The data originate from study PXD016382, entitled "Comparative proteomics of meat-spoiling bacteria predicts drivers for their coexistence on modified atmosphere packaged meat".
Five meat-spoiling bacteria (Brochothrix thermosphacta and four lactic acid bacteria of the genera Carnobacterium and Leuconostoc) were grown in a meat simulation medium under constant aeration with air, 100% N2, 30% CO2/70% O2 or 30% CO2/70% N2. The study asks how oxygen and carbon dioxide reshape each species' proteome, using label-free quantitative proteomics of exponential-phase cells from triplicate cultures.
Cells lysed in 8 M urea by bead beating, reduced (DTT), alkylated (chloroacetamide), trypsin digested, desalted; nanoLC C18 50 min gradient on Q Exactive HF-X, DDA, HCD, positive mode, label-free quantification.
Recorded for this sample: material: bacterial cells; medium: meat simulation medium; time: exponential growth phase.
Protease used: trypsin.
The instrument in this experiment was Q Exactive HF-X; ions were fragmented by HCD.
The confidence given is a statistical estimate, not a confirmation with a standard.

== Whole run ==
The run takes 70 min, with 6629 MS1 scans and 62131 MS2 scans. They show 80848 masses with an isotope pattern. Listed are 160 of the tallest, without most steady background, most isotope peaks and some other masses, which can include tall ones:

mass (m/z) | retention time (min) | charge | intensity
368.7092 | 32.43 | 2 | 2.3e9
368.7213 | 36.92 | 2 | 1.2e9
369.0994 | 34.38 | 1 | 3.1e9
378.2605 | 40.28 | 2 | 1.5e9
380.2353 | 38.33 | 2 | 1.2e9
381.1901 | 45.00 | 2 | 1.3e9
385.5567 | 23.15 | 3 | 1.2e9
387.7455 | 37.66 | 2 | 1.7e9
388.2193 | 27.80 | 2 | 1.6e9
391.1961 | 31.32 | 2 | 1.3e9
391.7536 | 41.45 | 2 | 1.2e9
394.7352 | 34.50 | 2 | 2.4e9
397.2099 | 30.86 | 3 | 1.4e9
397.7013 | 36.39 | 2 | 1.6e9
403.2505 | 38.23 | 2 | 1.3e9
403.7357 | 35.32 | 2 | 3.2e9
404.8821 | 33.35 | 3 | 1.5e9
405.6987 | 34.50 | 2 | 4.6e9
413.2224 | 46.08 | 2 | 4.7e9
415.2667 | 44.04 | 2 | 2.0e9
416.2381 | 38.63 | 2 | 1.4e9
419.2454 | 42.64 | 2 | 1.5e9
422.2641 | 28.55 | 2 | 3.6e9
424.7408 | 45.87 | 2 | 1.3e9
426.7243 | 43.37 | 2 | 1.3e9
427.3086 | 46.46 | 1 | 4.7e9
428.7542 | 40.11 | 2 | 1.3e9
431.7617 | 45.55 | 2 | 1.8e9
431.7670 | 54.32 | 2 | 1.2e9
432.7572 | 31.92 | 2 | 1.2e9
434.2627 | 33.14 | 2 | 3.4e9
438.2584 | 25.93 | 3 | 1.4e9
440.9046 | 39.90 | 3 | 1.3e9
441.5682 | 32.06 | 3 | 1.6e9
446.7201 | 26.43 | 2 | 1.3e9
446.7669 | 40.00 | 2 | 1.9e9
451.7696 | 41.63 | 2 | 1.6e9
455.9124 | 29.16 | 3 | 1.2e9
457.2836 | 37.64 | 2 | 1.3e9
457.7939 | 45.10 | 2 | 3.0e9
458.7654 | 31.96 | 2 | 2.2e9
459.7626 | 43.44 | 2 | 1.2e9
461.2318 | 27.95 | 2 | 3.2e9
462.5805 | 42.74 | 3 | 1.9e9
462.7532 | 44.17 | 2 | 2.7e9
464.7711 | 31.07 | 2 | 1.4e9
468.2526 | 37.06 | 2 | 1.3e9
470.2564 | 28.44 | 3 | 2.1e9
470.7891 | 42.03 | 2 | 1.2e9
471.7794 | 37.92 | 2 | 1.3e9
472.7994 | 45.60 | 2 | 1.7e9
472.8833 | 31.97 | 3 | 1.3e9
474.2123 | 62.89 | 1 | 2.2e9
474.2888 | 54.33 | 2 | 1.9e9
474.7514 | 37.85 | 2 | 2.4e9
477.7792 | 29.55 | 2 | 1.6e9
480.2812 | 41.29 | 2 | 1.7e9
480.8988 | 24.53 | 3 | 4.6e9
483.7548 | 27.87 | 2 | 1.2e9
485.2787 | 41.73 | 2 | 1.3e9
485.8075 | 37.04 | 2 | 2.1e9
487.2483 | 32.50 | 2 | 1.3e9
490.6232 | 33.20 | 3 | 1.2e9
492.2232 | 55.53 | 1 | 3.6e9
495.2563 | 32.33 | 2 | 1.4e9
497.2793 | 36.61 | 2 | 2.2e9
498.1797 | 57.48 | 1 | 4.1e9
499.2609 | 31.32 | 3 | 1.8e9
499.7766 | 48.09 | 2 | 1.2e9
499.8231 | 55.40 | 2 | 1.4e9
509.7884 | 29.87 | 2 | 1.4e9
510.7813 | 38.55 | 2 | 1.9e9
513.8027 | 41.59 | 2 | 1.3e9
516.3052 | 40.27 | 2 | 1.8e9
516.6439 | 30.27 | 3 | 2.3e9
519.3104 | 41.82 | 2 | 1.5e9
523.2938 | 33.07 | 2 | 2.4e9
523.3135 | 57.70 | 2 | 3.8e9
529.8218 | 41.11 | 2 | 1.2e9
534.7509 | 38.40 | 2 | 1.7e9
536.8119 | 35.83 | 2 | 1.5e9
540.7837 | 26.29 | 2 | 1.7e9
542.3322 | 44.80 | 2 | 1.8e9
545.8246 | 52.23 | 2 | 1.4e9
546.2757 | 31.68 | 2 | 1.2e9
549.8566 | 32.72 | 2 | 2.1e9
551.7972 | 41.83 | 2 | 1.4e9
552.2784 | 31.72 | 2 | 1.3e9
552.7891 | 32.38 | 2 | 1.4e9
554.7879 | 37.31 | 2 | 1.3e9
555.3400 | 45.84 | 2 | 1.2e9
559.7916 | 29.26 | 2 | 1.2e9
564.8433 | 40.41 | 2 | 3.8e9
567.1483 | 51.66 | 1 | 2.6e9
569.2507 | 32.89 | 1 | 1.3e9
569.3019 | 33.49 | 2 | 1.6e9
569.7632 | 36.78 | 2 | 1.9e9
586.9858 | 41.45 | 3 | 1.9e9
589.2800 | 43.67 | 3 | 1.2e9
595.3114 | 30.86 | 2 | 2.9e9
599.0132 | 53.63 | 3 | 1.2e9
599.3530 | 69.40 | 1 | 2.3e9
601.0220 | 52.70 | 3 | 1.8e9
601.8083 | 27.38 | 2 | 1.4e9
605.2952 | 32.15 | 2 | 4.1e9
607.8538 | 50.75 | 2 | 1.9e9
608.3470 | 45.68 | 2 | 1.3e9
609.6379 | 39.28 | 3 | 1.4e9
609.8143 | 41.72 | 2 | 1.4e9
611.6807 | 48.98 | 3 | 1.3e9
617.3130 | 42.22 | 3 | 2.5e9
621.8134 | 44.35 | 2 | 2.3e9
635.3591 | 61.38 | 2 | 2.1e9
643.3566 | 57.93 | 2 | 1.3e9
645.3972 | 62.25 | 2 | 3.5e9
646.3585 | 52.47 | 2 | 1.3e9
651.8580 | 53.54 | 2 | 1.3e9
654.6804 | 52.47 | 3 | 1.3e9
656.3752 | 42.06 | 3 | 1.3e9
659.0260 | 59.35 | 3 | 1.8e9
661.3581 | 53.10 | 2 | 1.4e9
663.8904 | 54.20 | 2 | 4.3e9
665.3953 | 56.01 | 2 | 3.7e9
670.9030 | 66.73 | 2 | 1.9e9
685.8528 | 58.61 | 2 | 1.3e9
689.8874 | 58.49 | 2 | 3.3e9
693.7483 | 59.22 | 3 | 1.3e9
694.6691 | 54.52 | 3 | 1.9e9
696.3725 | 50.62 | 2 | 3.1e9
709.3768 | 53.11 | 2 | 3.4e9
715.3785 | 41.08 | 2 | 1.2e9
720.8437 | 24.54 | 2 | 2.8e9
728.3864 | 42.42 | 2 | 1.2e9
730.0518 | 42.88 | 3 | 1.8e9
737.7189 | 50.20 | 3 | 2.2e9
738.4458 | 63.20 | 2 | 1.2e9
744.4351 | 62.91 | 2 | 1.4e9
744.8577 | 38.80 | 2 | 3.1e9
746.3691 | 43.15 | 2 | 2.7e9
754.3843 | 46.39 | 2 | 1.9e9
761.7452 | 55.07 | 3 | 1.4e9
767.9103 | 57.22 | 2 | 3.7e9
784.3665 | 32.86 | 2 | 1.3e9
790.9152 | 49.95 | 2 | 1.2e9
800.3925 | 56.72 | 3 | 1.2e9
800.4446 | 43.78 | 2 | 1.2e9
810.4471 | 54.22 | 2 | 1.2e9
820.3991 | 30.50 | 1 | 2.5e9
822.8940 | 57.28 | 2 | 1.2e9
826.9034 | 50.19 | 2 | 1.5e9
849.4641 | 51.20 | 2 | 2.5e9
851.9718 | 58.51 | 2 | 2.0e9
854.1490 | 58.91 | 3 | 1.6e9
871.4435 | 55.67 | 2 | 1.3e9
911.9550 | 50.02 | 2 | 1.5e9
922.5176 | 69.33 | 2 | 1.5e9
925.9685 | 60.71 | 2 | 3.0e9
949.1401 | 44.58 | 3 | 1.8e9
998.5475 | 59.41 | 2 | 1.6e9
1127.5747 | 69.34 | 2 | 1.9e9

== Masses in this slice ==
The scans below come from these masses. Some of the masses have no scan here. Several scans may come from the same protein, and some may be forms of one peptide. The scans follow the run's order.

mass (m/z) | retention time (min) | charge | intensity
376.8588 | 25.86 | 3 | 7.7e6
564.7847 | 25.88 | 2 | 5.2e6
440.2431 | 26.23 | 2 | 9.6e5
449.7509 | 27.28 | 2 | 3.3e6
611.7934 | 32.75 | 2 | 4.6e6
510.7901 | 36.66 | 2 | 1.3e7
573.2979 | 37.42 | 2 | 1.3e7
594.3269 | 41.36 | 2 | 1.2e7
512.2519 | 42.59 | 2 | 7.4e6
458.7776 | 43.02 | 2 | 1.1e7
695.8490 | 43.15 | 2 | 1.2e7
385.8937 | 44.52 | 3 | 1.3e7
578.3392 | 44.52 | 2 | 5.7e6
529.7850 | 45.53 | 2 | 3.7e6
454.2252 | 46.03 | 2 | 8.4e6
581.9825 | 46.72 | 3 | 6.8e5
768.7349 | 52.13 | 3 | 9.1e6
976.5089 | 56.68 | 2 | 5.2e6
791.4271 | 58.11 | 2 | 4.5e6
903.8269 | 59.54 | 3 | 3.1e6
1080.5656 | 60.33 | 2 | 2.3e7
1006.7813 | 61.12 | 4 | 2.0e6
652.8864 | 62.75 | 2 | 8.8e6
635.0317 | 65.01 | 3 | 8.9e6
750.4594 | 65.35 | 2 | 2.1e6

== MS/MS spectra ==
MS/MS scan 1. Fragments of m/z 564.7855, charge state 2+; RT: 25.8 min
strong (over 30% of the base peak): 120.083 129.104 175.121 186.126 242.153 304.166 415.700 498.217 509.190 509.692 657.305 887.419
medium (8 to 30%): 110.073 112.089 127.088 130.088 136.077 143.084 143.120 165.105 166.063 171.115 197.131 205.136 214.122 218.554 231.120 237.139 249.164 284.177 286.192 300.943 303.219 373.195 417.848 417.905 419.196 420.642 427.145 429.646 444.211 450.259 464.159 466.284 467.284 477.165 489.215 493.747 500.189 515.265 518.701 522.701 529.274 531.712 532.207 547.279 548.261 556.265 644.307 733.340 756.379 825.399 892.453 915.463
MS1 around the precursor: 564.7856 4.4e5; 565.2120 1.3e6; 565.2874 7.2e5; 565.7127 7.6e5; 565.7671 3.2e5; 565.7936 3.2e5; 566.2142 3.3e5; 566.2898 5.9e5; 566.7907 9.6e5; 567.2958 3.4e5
Labelled peaks:
175.121 y1
304.166 y2
419.196 y3
657.305 y5
756.379 y6
887.419 y7
444.211 y7++
493.747 y8++
143.084 b2
242.153 b3
373.195 b4
825.399 b8
110.073 imm H
112.089 imm R-NH3
Best hit: AAVMVTHDER
Probability correct: 99%

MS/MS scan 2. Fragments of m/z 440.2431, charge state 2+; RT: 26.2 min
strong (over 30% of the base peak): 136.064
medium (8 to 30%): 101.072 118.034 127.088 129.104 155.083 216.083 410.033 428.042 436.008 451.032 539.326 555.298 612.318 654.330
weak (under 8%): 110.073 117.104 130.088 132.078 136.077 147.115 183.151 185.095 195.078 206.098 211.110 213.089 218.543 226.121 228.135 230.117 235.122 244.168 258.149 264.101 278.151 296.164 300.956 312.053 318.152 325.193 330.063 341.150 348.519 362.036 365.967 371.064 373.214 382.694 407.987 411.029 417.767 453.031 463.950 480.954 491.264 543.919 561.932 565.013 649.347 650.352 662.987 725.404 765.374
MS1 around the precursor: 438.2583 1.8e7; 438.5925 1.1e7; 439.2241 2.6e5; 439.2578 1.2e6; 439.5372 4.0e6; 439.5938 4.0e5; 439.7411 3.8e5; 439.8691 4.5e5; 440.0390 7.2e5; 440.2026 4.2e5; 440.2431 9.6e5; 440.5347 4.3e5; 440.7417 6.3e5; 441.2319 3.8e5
Labelled peaks: none
Best hit: not identified

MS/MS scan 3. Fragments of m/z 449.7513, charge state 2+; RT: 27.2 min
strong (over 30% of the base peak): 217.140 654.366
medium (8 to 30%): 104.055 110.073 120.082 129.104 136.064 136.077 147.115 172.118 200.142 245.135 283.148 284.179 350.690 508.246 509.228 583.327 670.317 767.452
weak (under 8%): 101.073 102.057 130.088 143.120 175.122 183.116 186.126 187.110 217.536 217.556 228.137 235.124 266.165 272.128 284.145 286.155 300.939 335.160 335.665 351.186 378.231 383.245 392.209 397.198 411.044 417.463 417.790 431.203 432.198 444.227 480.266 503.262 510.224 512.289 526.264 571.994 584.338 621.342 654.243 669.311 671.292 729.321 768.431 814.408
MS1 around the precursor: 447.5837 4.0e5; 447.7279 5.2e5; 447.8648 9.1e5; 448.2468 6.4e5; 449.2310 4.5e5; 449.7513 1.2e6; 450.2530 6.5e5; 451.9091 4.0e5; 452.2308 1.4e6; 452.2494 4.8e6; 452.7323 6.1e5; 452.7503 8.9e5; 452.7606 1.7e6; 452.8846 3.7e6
Labelled peaks:
147.115 y1
284.179 y2
383.245 y3
512.289 y4
583.327 y5
654.366 y6
767.452 y7
245.135 b2
129.104 y1-H2O
130.088 y1-NH3
266.165 y2-H2O
217.140 a2
272.128 int. AAE
102.057 imm E
104.055 imm M
110.073 imm H
Best hit: MIAAEVHK
Probability correct: 99%

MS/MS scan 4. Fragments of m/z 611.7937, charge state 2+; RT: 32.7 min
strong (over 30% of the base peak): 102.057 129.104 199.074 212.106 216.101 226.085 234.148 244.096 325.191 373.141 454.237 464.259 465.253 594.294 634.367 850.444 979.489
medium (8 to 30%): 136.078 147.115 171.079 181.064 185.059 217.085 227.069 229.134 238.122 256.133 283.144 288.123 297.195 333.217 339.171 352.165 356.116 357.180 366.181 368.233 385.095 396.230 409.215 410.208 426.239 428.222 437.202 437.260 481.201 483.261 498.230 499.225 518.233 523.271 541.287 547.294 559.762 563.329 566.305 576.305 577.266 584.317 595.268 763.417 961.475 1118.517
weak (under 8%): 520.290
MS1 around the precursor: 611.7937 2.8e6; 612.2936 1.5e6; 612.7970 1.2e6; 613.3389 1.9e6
Labelled peaks:
147.115 y1
763.417 y6
850.444 y7
979.489 y8
244.096 b2
373.141 b3
129.104 y1-H2O
961.475 y8-H2O
226.085 b2-H2O
227.069 b2-NH3
356.116 b3-NH3
216.101 a2
102.057 imm E
Best hit: QDESMDELKK
Probability correct: 75%
Other contenders: none of these (confidence 25%)

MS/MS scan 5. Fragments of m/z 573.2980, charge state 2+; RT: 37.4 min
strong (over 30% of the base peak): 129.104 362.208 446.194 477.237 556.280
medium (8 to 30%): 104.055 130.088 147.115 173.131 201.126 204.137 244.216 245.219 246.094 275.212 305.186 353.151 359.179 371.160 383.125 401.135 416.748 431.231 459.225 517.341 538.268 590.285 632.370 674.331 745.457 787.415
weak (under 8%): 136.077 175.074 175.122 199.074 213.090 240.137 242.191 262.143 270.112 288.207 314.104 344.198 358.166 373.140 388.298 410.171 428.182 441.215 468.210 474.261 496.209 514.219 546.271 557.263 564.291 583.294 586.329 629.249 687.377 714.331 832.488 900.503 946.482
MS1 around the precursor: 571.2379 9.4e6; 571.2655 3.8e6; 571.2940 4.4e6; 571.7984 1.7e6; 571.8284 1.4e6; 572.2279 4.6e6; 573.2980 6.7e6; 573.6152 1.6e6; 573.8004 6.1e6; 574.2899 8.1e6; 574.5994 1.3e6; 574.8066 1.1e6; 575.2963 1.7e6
Labelled peaks:
147.115 y1
275.212 y2
388.298 y3
517.341 y4
632.370 y5
745.457 y6
832.488 y7
416.748 y7++
474.261 y8++
199.074 b2
314.104 b3
401.135 b4
514.219 b5
629.249 b6
129.104 y1-H2O
130.088 y1-NH3
383.125 b4-H2O
496.209 b5-H2O
373.140 a4
564.291 p-H2O++
358.166 int. LDE
Best hit: [-17.0265]-QSDSLDELKK
Probability correct: 99%

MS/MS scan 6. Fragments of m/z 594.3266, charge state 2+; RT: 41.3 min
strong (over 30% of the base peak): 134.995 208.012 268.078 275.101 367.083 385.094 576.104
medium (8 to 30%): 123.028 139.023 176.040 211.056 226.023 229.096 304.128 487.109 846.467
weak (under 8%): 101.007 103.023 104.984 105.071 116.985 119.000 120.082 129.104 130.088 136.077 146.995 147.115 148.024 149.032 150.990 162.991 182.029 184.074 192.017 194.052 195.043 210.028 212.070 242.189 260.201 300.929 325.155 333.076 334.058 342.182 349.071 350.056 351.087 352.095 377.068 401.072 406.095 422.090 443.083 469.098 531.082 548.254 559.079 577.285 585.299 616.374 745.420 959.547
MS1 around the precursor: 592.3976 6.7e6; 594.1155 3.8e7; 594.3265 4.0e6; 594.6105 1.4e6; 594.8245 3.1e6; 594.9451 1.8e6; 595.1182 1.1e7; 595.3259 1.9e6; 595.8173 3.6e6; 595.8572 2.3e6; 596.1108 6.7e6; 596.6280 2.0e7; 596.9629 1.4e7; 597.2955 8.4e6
Labelled peaks:
147.115 y1
260.201 y2
616.374 y5
745.420 y6
846.467 y7
959.547 y8
229.096 b2
342.182 b3
129.104 y1-H2O
130.088 y1-NH3
242.189 y2-H2O
212.070 b2-NH3
325.155 b3-NH3
Best hit: NNLTENELIK
Probability correct: 90%

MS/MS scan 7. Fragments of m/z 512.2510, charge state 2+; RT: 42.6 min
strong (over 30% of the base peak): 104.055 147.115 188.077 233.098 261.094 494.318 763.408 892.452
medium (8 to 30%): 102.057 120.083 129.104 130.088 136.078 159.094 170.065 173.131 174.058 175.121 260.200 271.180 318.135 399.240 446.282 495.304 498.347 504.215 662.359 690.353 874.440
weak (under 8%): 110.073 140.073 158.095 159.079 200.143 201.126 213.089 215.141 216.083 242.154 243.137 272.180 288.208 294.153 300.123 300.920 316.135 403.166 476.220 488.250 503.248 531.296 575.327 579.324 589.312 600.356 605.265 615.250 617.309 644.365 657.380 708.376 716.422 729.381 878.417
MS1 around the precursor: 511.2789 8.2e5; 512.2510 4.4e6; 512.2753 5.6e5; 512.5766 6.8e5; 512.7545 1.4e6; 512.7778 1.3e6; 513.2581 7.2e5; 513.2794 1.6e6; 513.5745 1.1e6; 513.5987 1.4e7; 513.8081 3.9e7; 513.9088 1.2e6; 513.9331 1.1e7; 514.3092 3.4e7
Labelled peaks:
147.115 y1
260.200 y2
446.282 y3
575.327 y4
662.359 y5
763.408 y6
892.452 y7
261.094 b2
129.104 y1-H2O
130.088 y1-NH3
874.440 y7-H2O
233.098 a2
503.248 p-H2O++
300.123 int. ETS-H2O
316.135 int. EW
318.135 int. ETS
403.166 int. SEW
504.215 int. TSEW
102.057 imm E
104.055 imm M
159.094 imm W
Best hit: METSEWIK
Probability correct: 99%

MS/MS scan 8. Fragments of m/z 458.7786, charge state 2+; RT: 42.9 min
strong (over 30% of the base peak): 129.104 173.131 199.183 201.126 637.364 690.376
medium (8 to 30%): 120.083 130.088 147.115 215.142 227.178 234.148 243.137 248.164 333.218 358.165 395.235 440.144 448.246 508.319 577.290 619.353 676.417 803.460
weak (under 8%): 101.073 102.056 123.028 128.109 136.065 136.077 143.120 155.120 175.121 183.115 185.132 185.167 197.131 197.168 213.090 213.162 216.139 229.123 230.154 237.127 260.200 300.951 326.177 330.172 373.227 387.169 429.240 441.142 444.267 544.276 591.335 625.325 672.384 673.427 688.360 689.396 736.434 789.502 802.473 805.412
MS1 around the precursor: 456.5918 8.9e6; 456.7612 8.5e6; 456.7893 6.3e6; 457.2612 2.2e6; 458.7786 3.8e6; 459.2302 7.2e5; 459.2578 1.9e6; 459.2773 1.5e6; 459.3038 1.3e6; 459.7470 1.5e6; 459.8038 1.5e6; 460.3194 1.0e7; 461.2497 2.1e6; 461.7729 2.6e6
Labelled peaks:
147.115 y1
234.148 y2
333.218 y3
448.246 y4
577.290 y5
690.376 y6
803.460 y7
227.178 b2
129.104 y1-H2O
130.088 y1-NH3
216.139 y2-H2O
199.183 a2
358.165 int. LED
102.056 imm E
Best hit: LILEDVSK
Probability correct: 99%

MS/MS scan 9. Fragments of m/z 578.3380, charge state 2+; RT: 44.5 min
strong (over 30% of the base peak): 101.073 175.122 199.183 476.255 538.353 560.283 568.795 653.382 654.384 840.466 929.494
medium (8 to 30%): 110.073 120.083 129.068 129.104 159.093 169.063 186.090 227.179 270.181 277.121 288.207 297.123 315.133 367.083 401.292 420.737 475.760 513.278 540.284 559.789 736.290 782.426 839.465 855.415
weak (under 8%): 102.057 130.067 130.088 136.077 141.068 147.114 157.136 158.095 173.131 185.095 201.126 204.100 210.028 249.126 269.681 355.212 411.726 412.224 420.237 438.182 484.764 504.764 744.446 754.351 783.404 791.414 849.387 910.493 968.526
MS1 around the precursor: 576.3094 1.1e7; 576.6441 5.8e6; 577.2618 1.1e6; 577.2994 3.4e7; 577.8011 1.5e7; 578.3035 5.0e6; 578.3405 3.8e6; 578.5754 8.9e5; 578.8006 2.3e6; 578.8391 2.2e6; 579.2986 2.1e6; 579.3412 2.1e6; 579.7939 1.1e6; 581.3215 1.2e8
Labelled peaks:
147.114 y1
355.212 y3
540.284 y6
653.382 y7
782.426 y8
929.494 y9
227.179 b2
129.104 y1-H2O
130.088 y1-NH3
201.126 y2-NH3
513.278 y10-NH3++
199.183 a2
186.090 int. GGA
102.057 imm E
110.073 imm H
120.083 imm F
Best hit: IIFELGGAHAK
Probability correct: 99%
Likely co-fragmented peptide: EGQWDHLLR [z=2] - y1 175.122, y2 288.207, b3 315.133, y3 401.292, y4 538.353, y6 839.465

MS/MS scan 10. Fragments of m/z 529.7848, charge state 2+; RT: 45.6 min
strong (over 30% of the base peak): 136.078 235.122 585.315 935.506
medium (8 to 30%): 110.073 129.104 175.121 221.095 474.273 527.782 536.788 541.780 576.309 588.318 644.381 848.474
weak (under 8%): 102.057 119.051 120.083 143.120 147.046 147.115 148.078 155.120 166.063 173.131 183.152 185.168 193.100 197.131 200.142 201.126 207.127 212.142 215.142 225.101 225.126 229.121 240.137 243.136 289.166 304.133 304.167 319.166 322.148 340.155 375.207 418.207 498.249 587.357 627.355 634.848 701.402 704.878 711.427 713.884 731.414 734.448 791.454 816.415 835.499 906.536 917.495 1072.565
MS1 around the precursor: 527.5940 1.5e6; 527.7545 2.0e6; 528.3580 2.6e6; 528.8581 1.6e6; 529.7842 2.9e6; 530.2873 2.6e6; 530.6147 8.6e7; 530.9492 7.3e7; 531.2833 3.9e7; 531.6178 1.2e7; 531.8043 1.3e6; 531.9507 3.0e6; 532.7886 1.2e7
Labelled peaks:
175.121 y1
289.166 y2
418.207 y3
588.318 y5
701.402 y6
243.136 b2
225.126 b2-H2O
340.155 b3-H2O
102.057 a1
215.142 a2
Best hit: ELDLGLENR
Probability correct: 90%

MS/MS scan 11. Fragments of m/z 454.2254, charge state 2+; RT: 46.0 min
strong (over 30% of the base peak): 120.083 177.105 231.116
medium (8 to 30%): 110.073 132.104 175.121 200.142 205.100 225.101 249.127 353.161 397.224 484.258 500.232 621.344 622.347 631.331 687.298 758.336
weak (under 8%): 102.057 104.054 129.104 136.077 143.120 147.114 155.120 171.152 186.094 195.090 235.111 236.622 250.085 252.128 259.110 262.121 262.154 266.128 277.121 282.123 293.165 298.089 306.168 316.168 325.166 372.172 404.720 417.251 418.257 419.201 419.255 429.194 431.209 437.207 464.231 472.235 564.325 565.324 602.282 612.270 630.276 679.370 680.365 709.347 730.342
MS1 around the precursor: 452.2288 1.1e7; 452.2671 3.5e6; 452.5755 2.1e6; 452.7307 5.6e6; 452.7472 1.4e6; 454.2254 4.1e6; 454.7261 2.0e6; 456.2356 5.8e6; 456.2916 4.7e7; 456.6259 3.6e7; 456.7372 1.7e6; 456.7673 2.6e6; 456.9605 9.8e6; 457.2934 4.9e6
Labelled peaks: none
Best hit: no reliable match

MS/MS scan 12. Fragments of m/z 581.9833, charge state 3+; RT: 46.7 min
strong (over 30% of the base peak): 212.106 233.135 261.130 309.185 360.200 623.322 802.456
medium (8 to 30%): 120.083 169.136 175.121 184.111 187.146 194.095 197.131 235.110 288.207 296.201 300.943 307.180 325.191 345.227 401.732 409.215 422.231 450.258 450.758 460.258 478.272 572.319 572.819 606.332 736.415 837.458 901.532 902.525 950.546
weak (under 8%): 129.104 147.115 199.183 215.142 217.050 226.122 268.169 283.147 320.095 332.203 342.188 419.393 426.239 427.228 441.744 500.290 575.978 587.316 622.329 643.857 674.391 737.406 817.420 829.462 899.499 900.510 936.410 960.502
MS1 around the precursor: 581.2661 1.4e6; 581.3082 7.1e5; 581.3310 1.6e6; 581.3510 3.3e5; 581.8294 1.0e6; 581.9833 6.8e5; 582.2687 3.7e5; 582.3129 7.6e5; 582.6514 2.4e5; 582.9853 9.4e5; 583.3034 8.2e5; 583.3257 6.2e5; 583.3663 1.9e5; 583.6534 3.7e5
Labelled peaks:
175.121 y1
288.207 y2
500.290 y4
829.462 y7
960.502 y8
587.316 y10++
643.857 y11++
575.978 p-H2O+++
Best hit: QDLTLNVMSNKPDLR
Probability correct: 90%

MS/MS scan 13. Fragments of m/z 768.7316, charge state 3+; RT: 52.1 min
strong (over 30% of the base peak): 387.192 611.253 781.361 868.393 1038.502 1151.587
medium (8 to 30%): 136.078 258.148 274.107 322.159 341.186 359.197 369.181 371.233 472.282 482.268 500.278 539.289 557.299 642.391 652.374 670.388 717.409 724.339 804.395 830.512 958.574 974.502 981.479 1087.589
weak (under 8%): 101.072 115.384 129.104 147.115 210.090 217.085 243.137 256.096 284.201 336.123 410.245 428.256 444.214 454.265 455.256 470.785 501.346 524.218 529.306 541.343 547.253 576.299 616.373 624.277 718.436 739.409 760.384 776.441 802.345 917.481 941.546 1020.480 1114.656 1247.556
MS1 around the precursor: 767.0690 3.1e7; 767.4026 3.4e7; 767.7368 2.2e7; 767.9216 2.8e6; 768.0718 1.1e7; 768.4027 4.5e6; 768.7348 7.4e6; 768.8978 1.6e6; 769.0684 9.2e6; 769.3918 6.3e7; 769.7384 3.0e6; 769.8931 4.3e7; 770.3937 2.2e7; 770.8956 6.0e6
Labelled peaks:
147.115 y1
501.346 y5
616.373 y6
717.409 y7
830.512 y8
958.574 y9
1114.656 y11
336.123 b3
802.345 b7
1247.556 b11
624.277 b11++
129.104 y1-H2O
941.546 y9-NH3
470.785 y9-H2O++
101.072 imm Q
136.078 imm Y
Best hit: DGYVEHTPYQGVQLTDAGLLK
Probability correct: 90%

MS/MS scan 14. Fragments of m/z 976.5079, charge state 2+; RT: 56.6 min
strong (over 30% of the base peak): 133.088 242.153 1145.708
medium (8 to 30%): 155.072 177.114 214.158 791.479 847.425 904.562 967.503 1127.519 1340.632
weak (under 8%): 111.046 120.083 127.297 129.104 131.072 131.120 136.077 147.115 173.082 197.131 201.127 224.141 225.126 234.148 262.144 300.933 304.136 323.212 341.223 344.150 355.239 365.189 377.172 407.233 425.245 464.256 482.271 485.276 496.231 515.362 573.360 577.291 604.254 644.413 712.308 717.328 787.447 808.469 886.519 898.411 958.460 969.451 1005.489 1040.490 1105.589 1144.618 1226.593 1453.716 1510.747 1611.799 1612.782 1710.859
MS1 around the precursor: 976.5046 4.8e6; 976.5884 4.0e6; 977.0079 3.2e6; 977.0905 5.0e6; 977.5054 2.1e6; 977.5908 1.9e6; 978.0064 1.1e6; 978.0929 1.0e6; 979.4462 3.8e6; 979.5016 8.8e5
Labelled peaks:
147.115 y1
234.148 y2
365.189 y3
496.231 y4
712.308 y6
898.411 y8
969.451 y9
1040.490 y10
1127.519 y11
1226.593 y12
1340.632 y13
1453.716 y14
1510.747 y15
1611.799 y16
1710.859 y17
242.153 b2
341.223 b3
129.104 y1-H2O
847.425 y17-NH3++
224.141 b2-H2O
225.126 b2-NH3
323.212 b3-H2O
425.245 b4-NH3
482.271 b5-NH3
808.469 b8-NH3
214.158 a2
967.503 p-H2O++
Best hit: QIVTGLNVSAASVSEMMSK
Probability correct: 99%

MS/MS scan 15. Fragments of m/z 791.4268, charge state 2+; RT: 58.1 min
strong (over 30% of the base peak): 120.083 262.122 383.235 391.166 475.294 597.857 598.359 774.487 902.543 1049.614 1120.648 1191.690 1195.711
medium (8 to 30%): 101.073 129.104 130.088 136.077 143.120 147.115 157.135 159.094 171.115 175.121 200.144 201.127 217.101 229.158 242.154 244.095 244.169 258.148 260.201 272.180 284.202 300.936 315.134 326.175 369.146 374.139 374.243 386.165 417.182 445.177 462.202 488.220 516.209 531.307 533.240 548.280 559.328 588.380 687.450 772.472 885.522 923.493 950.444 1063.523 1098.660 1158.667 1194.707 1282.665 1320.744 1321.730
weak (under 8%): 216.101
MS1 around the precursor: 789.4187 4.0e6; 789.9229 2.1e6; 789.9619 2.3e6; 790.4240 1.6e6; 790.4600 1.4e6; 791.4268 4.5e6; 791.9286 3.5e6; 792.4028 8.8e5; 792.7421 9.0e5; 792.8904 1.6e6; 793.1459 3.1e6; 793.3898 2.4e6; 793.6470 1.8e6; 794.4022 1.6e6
Labelled peaks:
147.115 y1
260.201 y2
374.243 y3
475.294 y4
588.380 y5
687.450 y6
774.487 y7
902.543 y8
1049.614 y9
1120.648 y10
1191.690 y11
1320.744 y12
262.122 b2
391.166 b3
462.202 b4
533.240 b5
129.104 y1-H2O
130.088 y1-NH3
885.522 y8-NH3
374.139 b3-NH3
445.177 b4-NH3
216.101 int. QS
244.095 int. NE
315.134 int. NEA
101.073 imm Q
120.083 imm F
Best hit: FNEAAFQSVITNLK
Probability correct: 99%

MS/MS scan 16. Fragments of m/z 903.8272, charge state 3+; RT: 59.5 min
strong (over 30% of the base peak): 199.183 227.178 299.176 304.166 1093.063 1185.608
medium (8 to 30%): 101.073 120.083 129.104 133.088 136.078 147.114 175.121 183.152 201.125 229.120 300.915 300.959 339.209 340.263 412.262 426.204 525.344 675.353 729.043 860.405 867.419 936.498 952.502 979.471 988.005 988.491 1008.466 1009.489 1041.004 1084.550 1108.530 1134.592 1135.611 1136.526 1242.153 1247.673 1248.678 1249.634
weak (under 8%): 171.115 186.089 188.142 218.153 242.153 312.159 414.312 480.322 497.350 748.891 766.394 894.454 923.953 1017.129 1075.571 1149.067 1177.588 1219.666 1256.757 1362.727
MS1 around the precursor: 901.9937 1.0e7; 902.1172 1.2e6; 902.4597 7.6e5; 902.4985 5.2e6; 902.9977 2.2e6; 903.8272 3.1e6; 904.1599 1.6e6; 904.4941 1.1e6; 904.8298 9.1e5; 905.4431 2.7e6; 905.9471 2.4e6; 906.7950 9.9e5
Labelled peaks:
175.121 y1
304.166 y2
675.353 y5
1008.466 y8
1136.526 y9
867.419 y14++
923.953 y15++
988.005 y16++
1093.063 y18++
1185.608 y20++
1242.153 y21++
227.178 b2
340.263 b3
525.344 b5
979.471 y16-NH3++
1084.550 y18-NH3++
199.183 a2
497.350 a5
171.115 int. IG
186.089 int. GQ
242.153 int. IQ
299.176 int. IGQ
339.209 int. QPI
412.262 int. LIGQ
101.073 imm Q
Best hit: LLIGQPIQLQENLLQSMDQKDER
Probability correct: 90%

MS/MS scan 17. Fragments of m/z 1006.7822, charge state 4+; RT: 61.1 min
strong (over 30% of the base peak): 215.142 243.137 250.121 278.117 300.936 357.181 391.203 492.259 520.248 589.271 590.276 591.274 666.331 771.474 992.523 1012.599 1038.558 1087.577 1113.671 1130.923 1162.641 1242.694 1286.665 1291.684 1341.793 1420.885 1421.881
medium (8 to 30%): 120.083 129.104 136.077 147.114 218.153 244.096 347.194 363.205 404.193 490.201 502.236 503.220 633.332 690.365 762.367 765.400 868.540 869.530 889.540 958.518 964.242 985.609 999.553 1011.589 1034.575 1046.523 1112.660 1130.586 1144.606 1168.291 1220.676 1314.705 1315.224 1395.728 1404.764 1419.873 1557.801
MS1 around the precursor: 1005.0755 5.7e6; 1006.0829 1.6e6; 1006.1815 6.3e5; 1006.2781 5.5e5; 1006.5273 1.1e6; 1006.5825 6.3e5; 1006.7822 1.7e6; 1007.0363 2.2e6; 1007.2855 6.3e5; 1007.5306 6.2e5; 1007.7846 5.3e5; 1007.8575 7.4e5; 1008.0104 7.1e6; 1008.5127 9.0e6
Labelled peaks:
147.114 y1
218.153 y2
347.194 y3
771.474 y7
985.609 y9
1113.671 y10
1242.694 y11
1341.793 y12
1034.575 y19++
1314.705 y25++
1038.558 y29+++
1087.577 y30+++
1130.586 y31+++
1168.291 y32+++
243.137 b2
357.181 b3
520.248 b4
633.332 b5
762.367 b6
129.104 y1-H2O
502.236 b4-H2O
503.220 b4-NH3
215.142 a2
391.203 int. NYL
120.083 imm F
136.077 imm Y
1130.923 y31+++ isotope
Best hit: LENYLEFPDIC[+57.0215]PHGGVIPDKDGTIVEQTLPTLIEAK selected as M+2
Probability correct: 90%

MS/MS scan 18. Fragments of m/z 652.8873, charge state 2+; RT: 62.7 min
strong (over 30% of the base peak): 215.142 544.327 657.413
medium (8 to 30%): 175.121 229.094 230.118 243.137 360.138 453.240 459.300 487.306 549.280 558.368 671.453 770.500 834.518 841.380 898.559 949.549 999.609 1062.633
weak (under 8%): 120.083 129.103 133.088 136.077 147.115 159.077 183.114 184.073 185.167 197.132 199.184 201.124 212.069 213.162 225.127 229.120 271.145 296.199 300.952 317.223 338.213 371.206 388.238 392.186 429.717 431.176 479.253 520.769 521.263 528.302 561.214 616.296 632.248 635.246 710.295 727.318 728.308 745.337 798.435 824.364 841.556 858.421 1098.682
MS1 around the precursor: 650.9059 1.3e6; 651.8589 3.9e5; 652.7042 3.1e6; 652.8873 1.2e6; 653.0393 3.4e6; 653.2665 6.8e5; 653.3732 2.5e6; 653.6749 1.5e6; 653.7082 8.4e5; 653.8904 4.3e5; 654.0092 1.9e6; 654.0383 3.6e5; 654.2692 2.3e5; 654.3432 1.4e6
Labelled peaks:
147.115 y1
317.223 y3
459.300 y5
558.368 y6
671.453 y7
834.518 y8
949.549 y9
1062.633 y10
243.137 b2
129.103 y1-H2O
225.127 b2-H2O
338.213 b3-H2O
453.240 b4-H2O
215.142 a2
392.186 int. LDY
136.077 imm Y
Best hit: ELLDYLVAAGLK
Probability correct: 99%
Likely co-fragmented peptide: NNMANSLLVTGAILGVNVR [z=3] - y1 175.121, b2 229.094, b3 360.138, y3 388.238, b4 431.176, y4 487.306, y5 544.327, y6 657.413, b7 745.337, y7 770.500, b8 858.421, y9 898.559, y10 999.609, y11 1098.682

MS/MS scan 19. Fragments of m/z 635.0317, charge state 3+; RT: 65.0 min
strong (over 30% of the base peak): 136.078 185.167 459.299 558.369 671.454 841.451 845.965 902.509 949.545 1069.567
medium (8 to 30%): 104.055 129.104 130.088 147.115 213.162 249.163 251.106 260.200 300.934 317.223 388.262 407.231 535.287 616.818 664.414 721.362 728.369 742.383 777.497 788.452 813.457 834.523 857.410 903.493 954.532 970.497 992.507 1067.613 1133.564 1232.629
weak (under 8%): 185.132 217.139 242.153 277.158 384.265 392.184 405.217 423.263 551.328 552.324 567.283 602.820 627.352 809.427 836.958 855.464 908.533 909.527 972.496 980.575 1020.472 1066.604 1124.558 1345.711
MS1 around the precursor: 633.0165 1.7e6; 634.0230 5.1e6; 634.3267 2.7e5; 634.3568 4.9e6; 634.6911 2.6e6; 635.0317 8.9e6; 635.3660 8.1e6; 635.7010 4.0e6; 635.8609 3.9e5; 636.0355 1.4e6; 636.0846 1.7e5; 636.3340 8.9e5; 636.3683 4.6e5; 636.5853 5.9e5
Against scan 18, this peptide measures about 598.31 Da heavier. Shared peaks include scan 18's y1, y3, y5, y6, y7, y8 and y9. Moved by the same mass: scan 18's b2 to 841.451 (b7 here).
Labelled peaks:
147.115 y1
260.200 y2
317.223 y3
388.262 y4
459.299 y5
558.369 y6
671.454 y7
834.523 y8
949.545 y9
788.452 y14++
845.965 y15++
902.509 y16++
213.162 b2
728.369 b6
841.451 b7
954.532 b8
1069.567 b9
535.287 b9++
1232.629 b10
616.818 b10++
1345.711 b11
129.104 y1-H2O
130.088 y1-NH3
836.958 y15-H2O++
185.167 a2
813.457 a7
242.153 int. VAA
249.163 int. YL-CO
277.158 int. YL
392.184 int. LDY
136.078 imm Y
Best hit: VLDDRELLDYLVAAGLK
Probability correct: 99%
Likely co-fragmented peptide: KYTAQEISAMILQYLK [z=3] - y3 423.263, y4 551.328, y5 664.414, b6 721.362, y6 777.497, y7 908.533, y9 1066.604

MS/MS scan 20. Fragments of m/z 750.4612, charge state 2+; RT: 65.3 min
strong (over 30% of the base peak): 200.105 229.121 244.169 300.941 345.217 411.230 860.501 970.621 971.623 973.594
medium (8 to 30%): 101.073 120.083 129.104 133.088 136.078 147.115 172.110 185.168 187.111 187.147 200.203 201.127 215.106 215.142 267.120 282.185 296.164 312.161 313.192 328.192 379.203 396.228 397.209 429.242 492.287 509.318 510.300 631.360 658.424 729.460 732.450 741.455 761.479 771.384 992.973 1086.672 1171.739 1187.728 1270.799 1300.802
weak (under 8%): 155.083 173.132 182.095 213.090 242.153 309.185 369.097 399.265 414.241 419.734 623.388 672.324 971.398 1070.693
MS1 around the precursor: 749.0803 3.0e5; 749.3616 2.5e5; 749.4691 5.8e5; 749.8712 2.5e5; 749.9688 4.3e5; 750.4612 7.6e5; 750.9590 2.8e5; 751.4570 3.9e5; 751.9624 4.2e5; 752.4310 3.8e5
Labelled peaks:
147.115 y1
244.169 y2
345.217 y3
658.424 y6
729.460 y7
860.501 y8
973.594 y9
1086.672 y10
1187.728 y11
1300.802 y12
200.105 b2
313.192 b3
414.241 b4
129.104 y1-H2O
328.192 y3-NH3
182.095 b2-H2O
296.164 b3-NH3
396.228 b4-H2O
397.209 b4-NH3
509.318 b5-H2O
510.300 b5-NH3
623.388 b6-NH3
101.073 a1
172.110 a2
741.455 p-H2O++
173.132 int. VT-CO
187.147 int. LT-CO
201.127 int. VT
215.142 int. LT
399.265 int. ALTL
Best hit: QALTLLMATLVTPK
Probability correct: 99%

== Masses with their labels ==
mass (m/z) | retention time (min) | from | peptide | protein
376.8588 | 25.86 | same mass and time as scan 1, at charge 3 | AAVMVTHDER | ABC transporter ATP-binding protein (A0AAW9K146)
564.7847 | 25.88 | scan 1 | AAVMVTHDER | ABC transporter ATP-binding protein (A0AAW9K146)
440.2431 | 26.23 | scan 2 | unknown | -
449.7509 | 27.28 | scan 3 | MIAAEVHK | ABC transporter ATP-binding protein (A0AAW9K146)
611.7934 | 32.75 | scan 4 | QDESMDELKK (uncertain) | -
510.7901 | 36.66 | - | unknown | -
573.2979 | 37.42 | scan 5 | [-17.0265]-QSDSLDELKK | Siderophore ABC transporter substrate-binding protein (A0AAW9K2Z2)
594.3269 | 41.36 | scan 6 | NNLTENELIK | Siderophore ABC transporter substrate-binding protein (A0AAW9K2Z2)
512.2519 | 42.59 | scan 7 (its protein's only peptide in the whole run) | METSEWIK | Phage protein (A0AAW9K6C5) (rests on one peptide)
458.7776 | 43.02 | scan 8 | LILEDVSK | ABC transporter ATP-binding protein (A0AAW9K146)
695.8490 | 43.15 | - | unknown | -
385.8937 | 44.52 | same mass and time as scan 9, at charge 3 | IIFELGGAHAK | Manganese transport regulator (A0AAW9K1T2)
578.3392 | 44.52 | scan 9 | IIFELGGAHAK | Manganese transport regulator (A0AAW9K1T2)
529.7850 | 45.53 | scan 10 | ELDLGLENR | ABC transporter ATP-binding protein (A0AAW9JPH3)
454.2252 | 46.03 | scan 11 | unknown | -
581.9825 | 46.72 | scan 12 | QDLTLNVMSNKPDLR | YfhO family protein (A0AAW9K4G4)
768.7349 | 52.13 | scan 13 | DGYVEHTPYQGVQLTDAGLLK | Manganese transport regulator (A0AAW9K1T2)
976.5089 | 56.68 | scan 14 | QIVTGLNVSAASVSEMMSK | Manganese transport regulator (A0AAW9K1T2)
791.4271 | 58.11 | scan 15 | FNEAAFQSVITNLK | YfhO family protein (A0AAW9K4G4)
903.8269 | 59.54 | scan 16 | LLIGQPIQLQENLLQSMDQKDER | YfhO family protein (A0AAW9K4G4)
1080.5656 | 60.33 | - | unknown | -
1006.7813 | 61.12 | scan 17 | LENYLEFPDIC[+57.0215]PHGGVIPDKDGTIVEQTLPTLIEAK selected as M+2 | Manganese transport regulator (A0AAW9K1T2)
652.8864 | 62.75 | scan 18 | ELLDYLVAAGLK | Manganese transport regulator (A0AAW9K1T2)
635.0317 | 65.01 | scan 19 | VLDDRELLDYLVAAGLK | Manganese transport regulator (A0AAW9K1T2)
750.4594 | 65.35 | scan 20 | QALTLLMATLVTPK | ABC transporter ATP-binding protein (A0AAW9JPH3)

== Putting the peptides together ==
- Scans 1, 3 and 8: 3 peptides of ABC transporter ATP-binding protein (RAK27_06180, A0AAW9K146). These scans cover residues 5-12, 185-192 and 196-205 of its 224 residues.
- Scans 5 and 6: 2 peptides of Siderophore ABC transporter substrate-binding protein (RAK27_16225, A0AAW9K2Z2). These scans cover residues 129-138 and 271-280 of its 320 residues.
- Scans 9, 13, 14, 17, 18 and 19: 6 peptides of Manganese transport regulator (RAK27_06355, A0AAW9K1T2). These scans cover residues 11-21, 26-44, 48-68, 113-148 and 158-174 of its 215 residues.
- Scans 10 and 20: 2 peptides of ABC transporter ATP-binding protein (RAK27_06770, A0AAW9JPH3). These scans cover residues 136-144 and 158-171 of its 267 residues.
- Scans 12, 15 and 16: 3 peptides of YfhO family protein (RAK27_06295, A0AAW9K4G4). These scans cover residues 618-632, 667-689 and 806-819 of its 934 residues.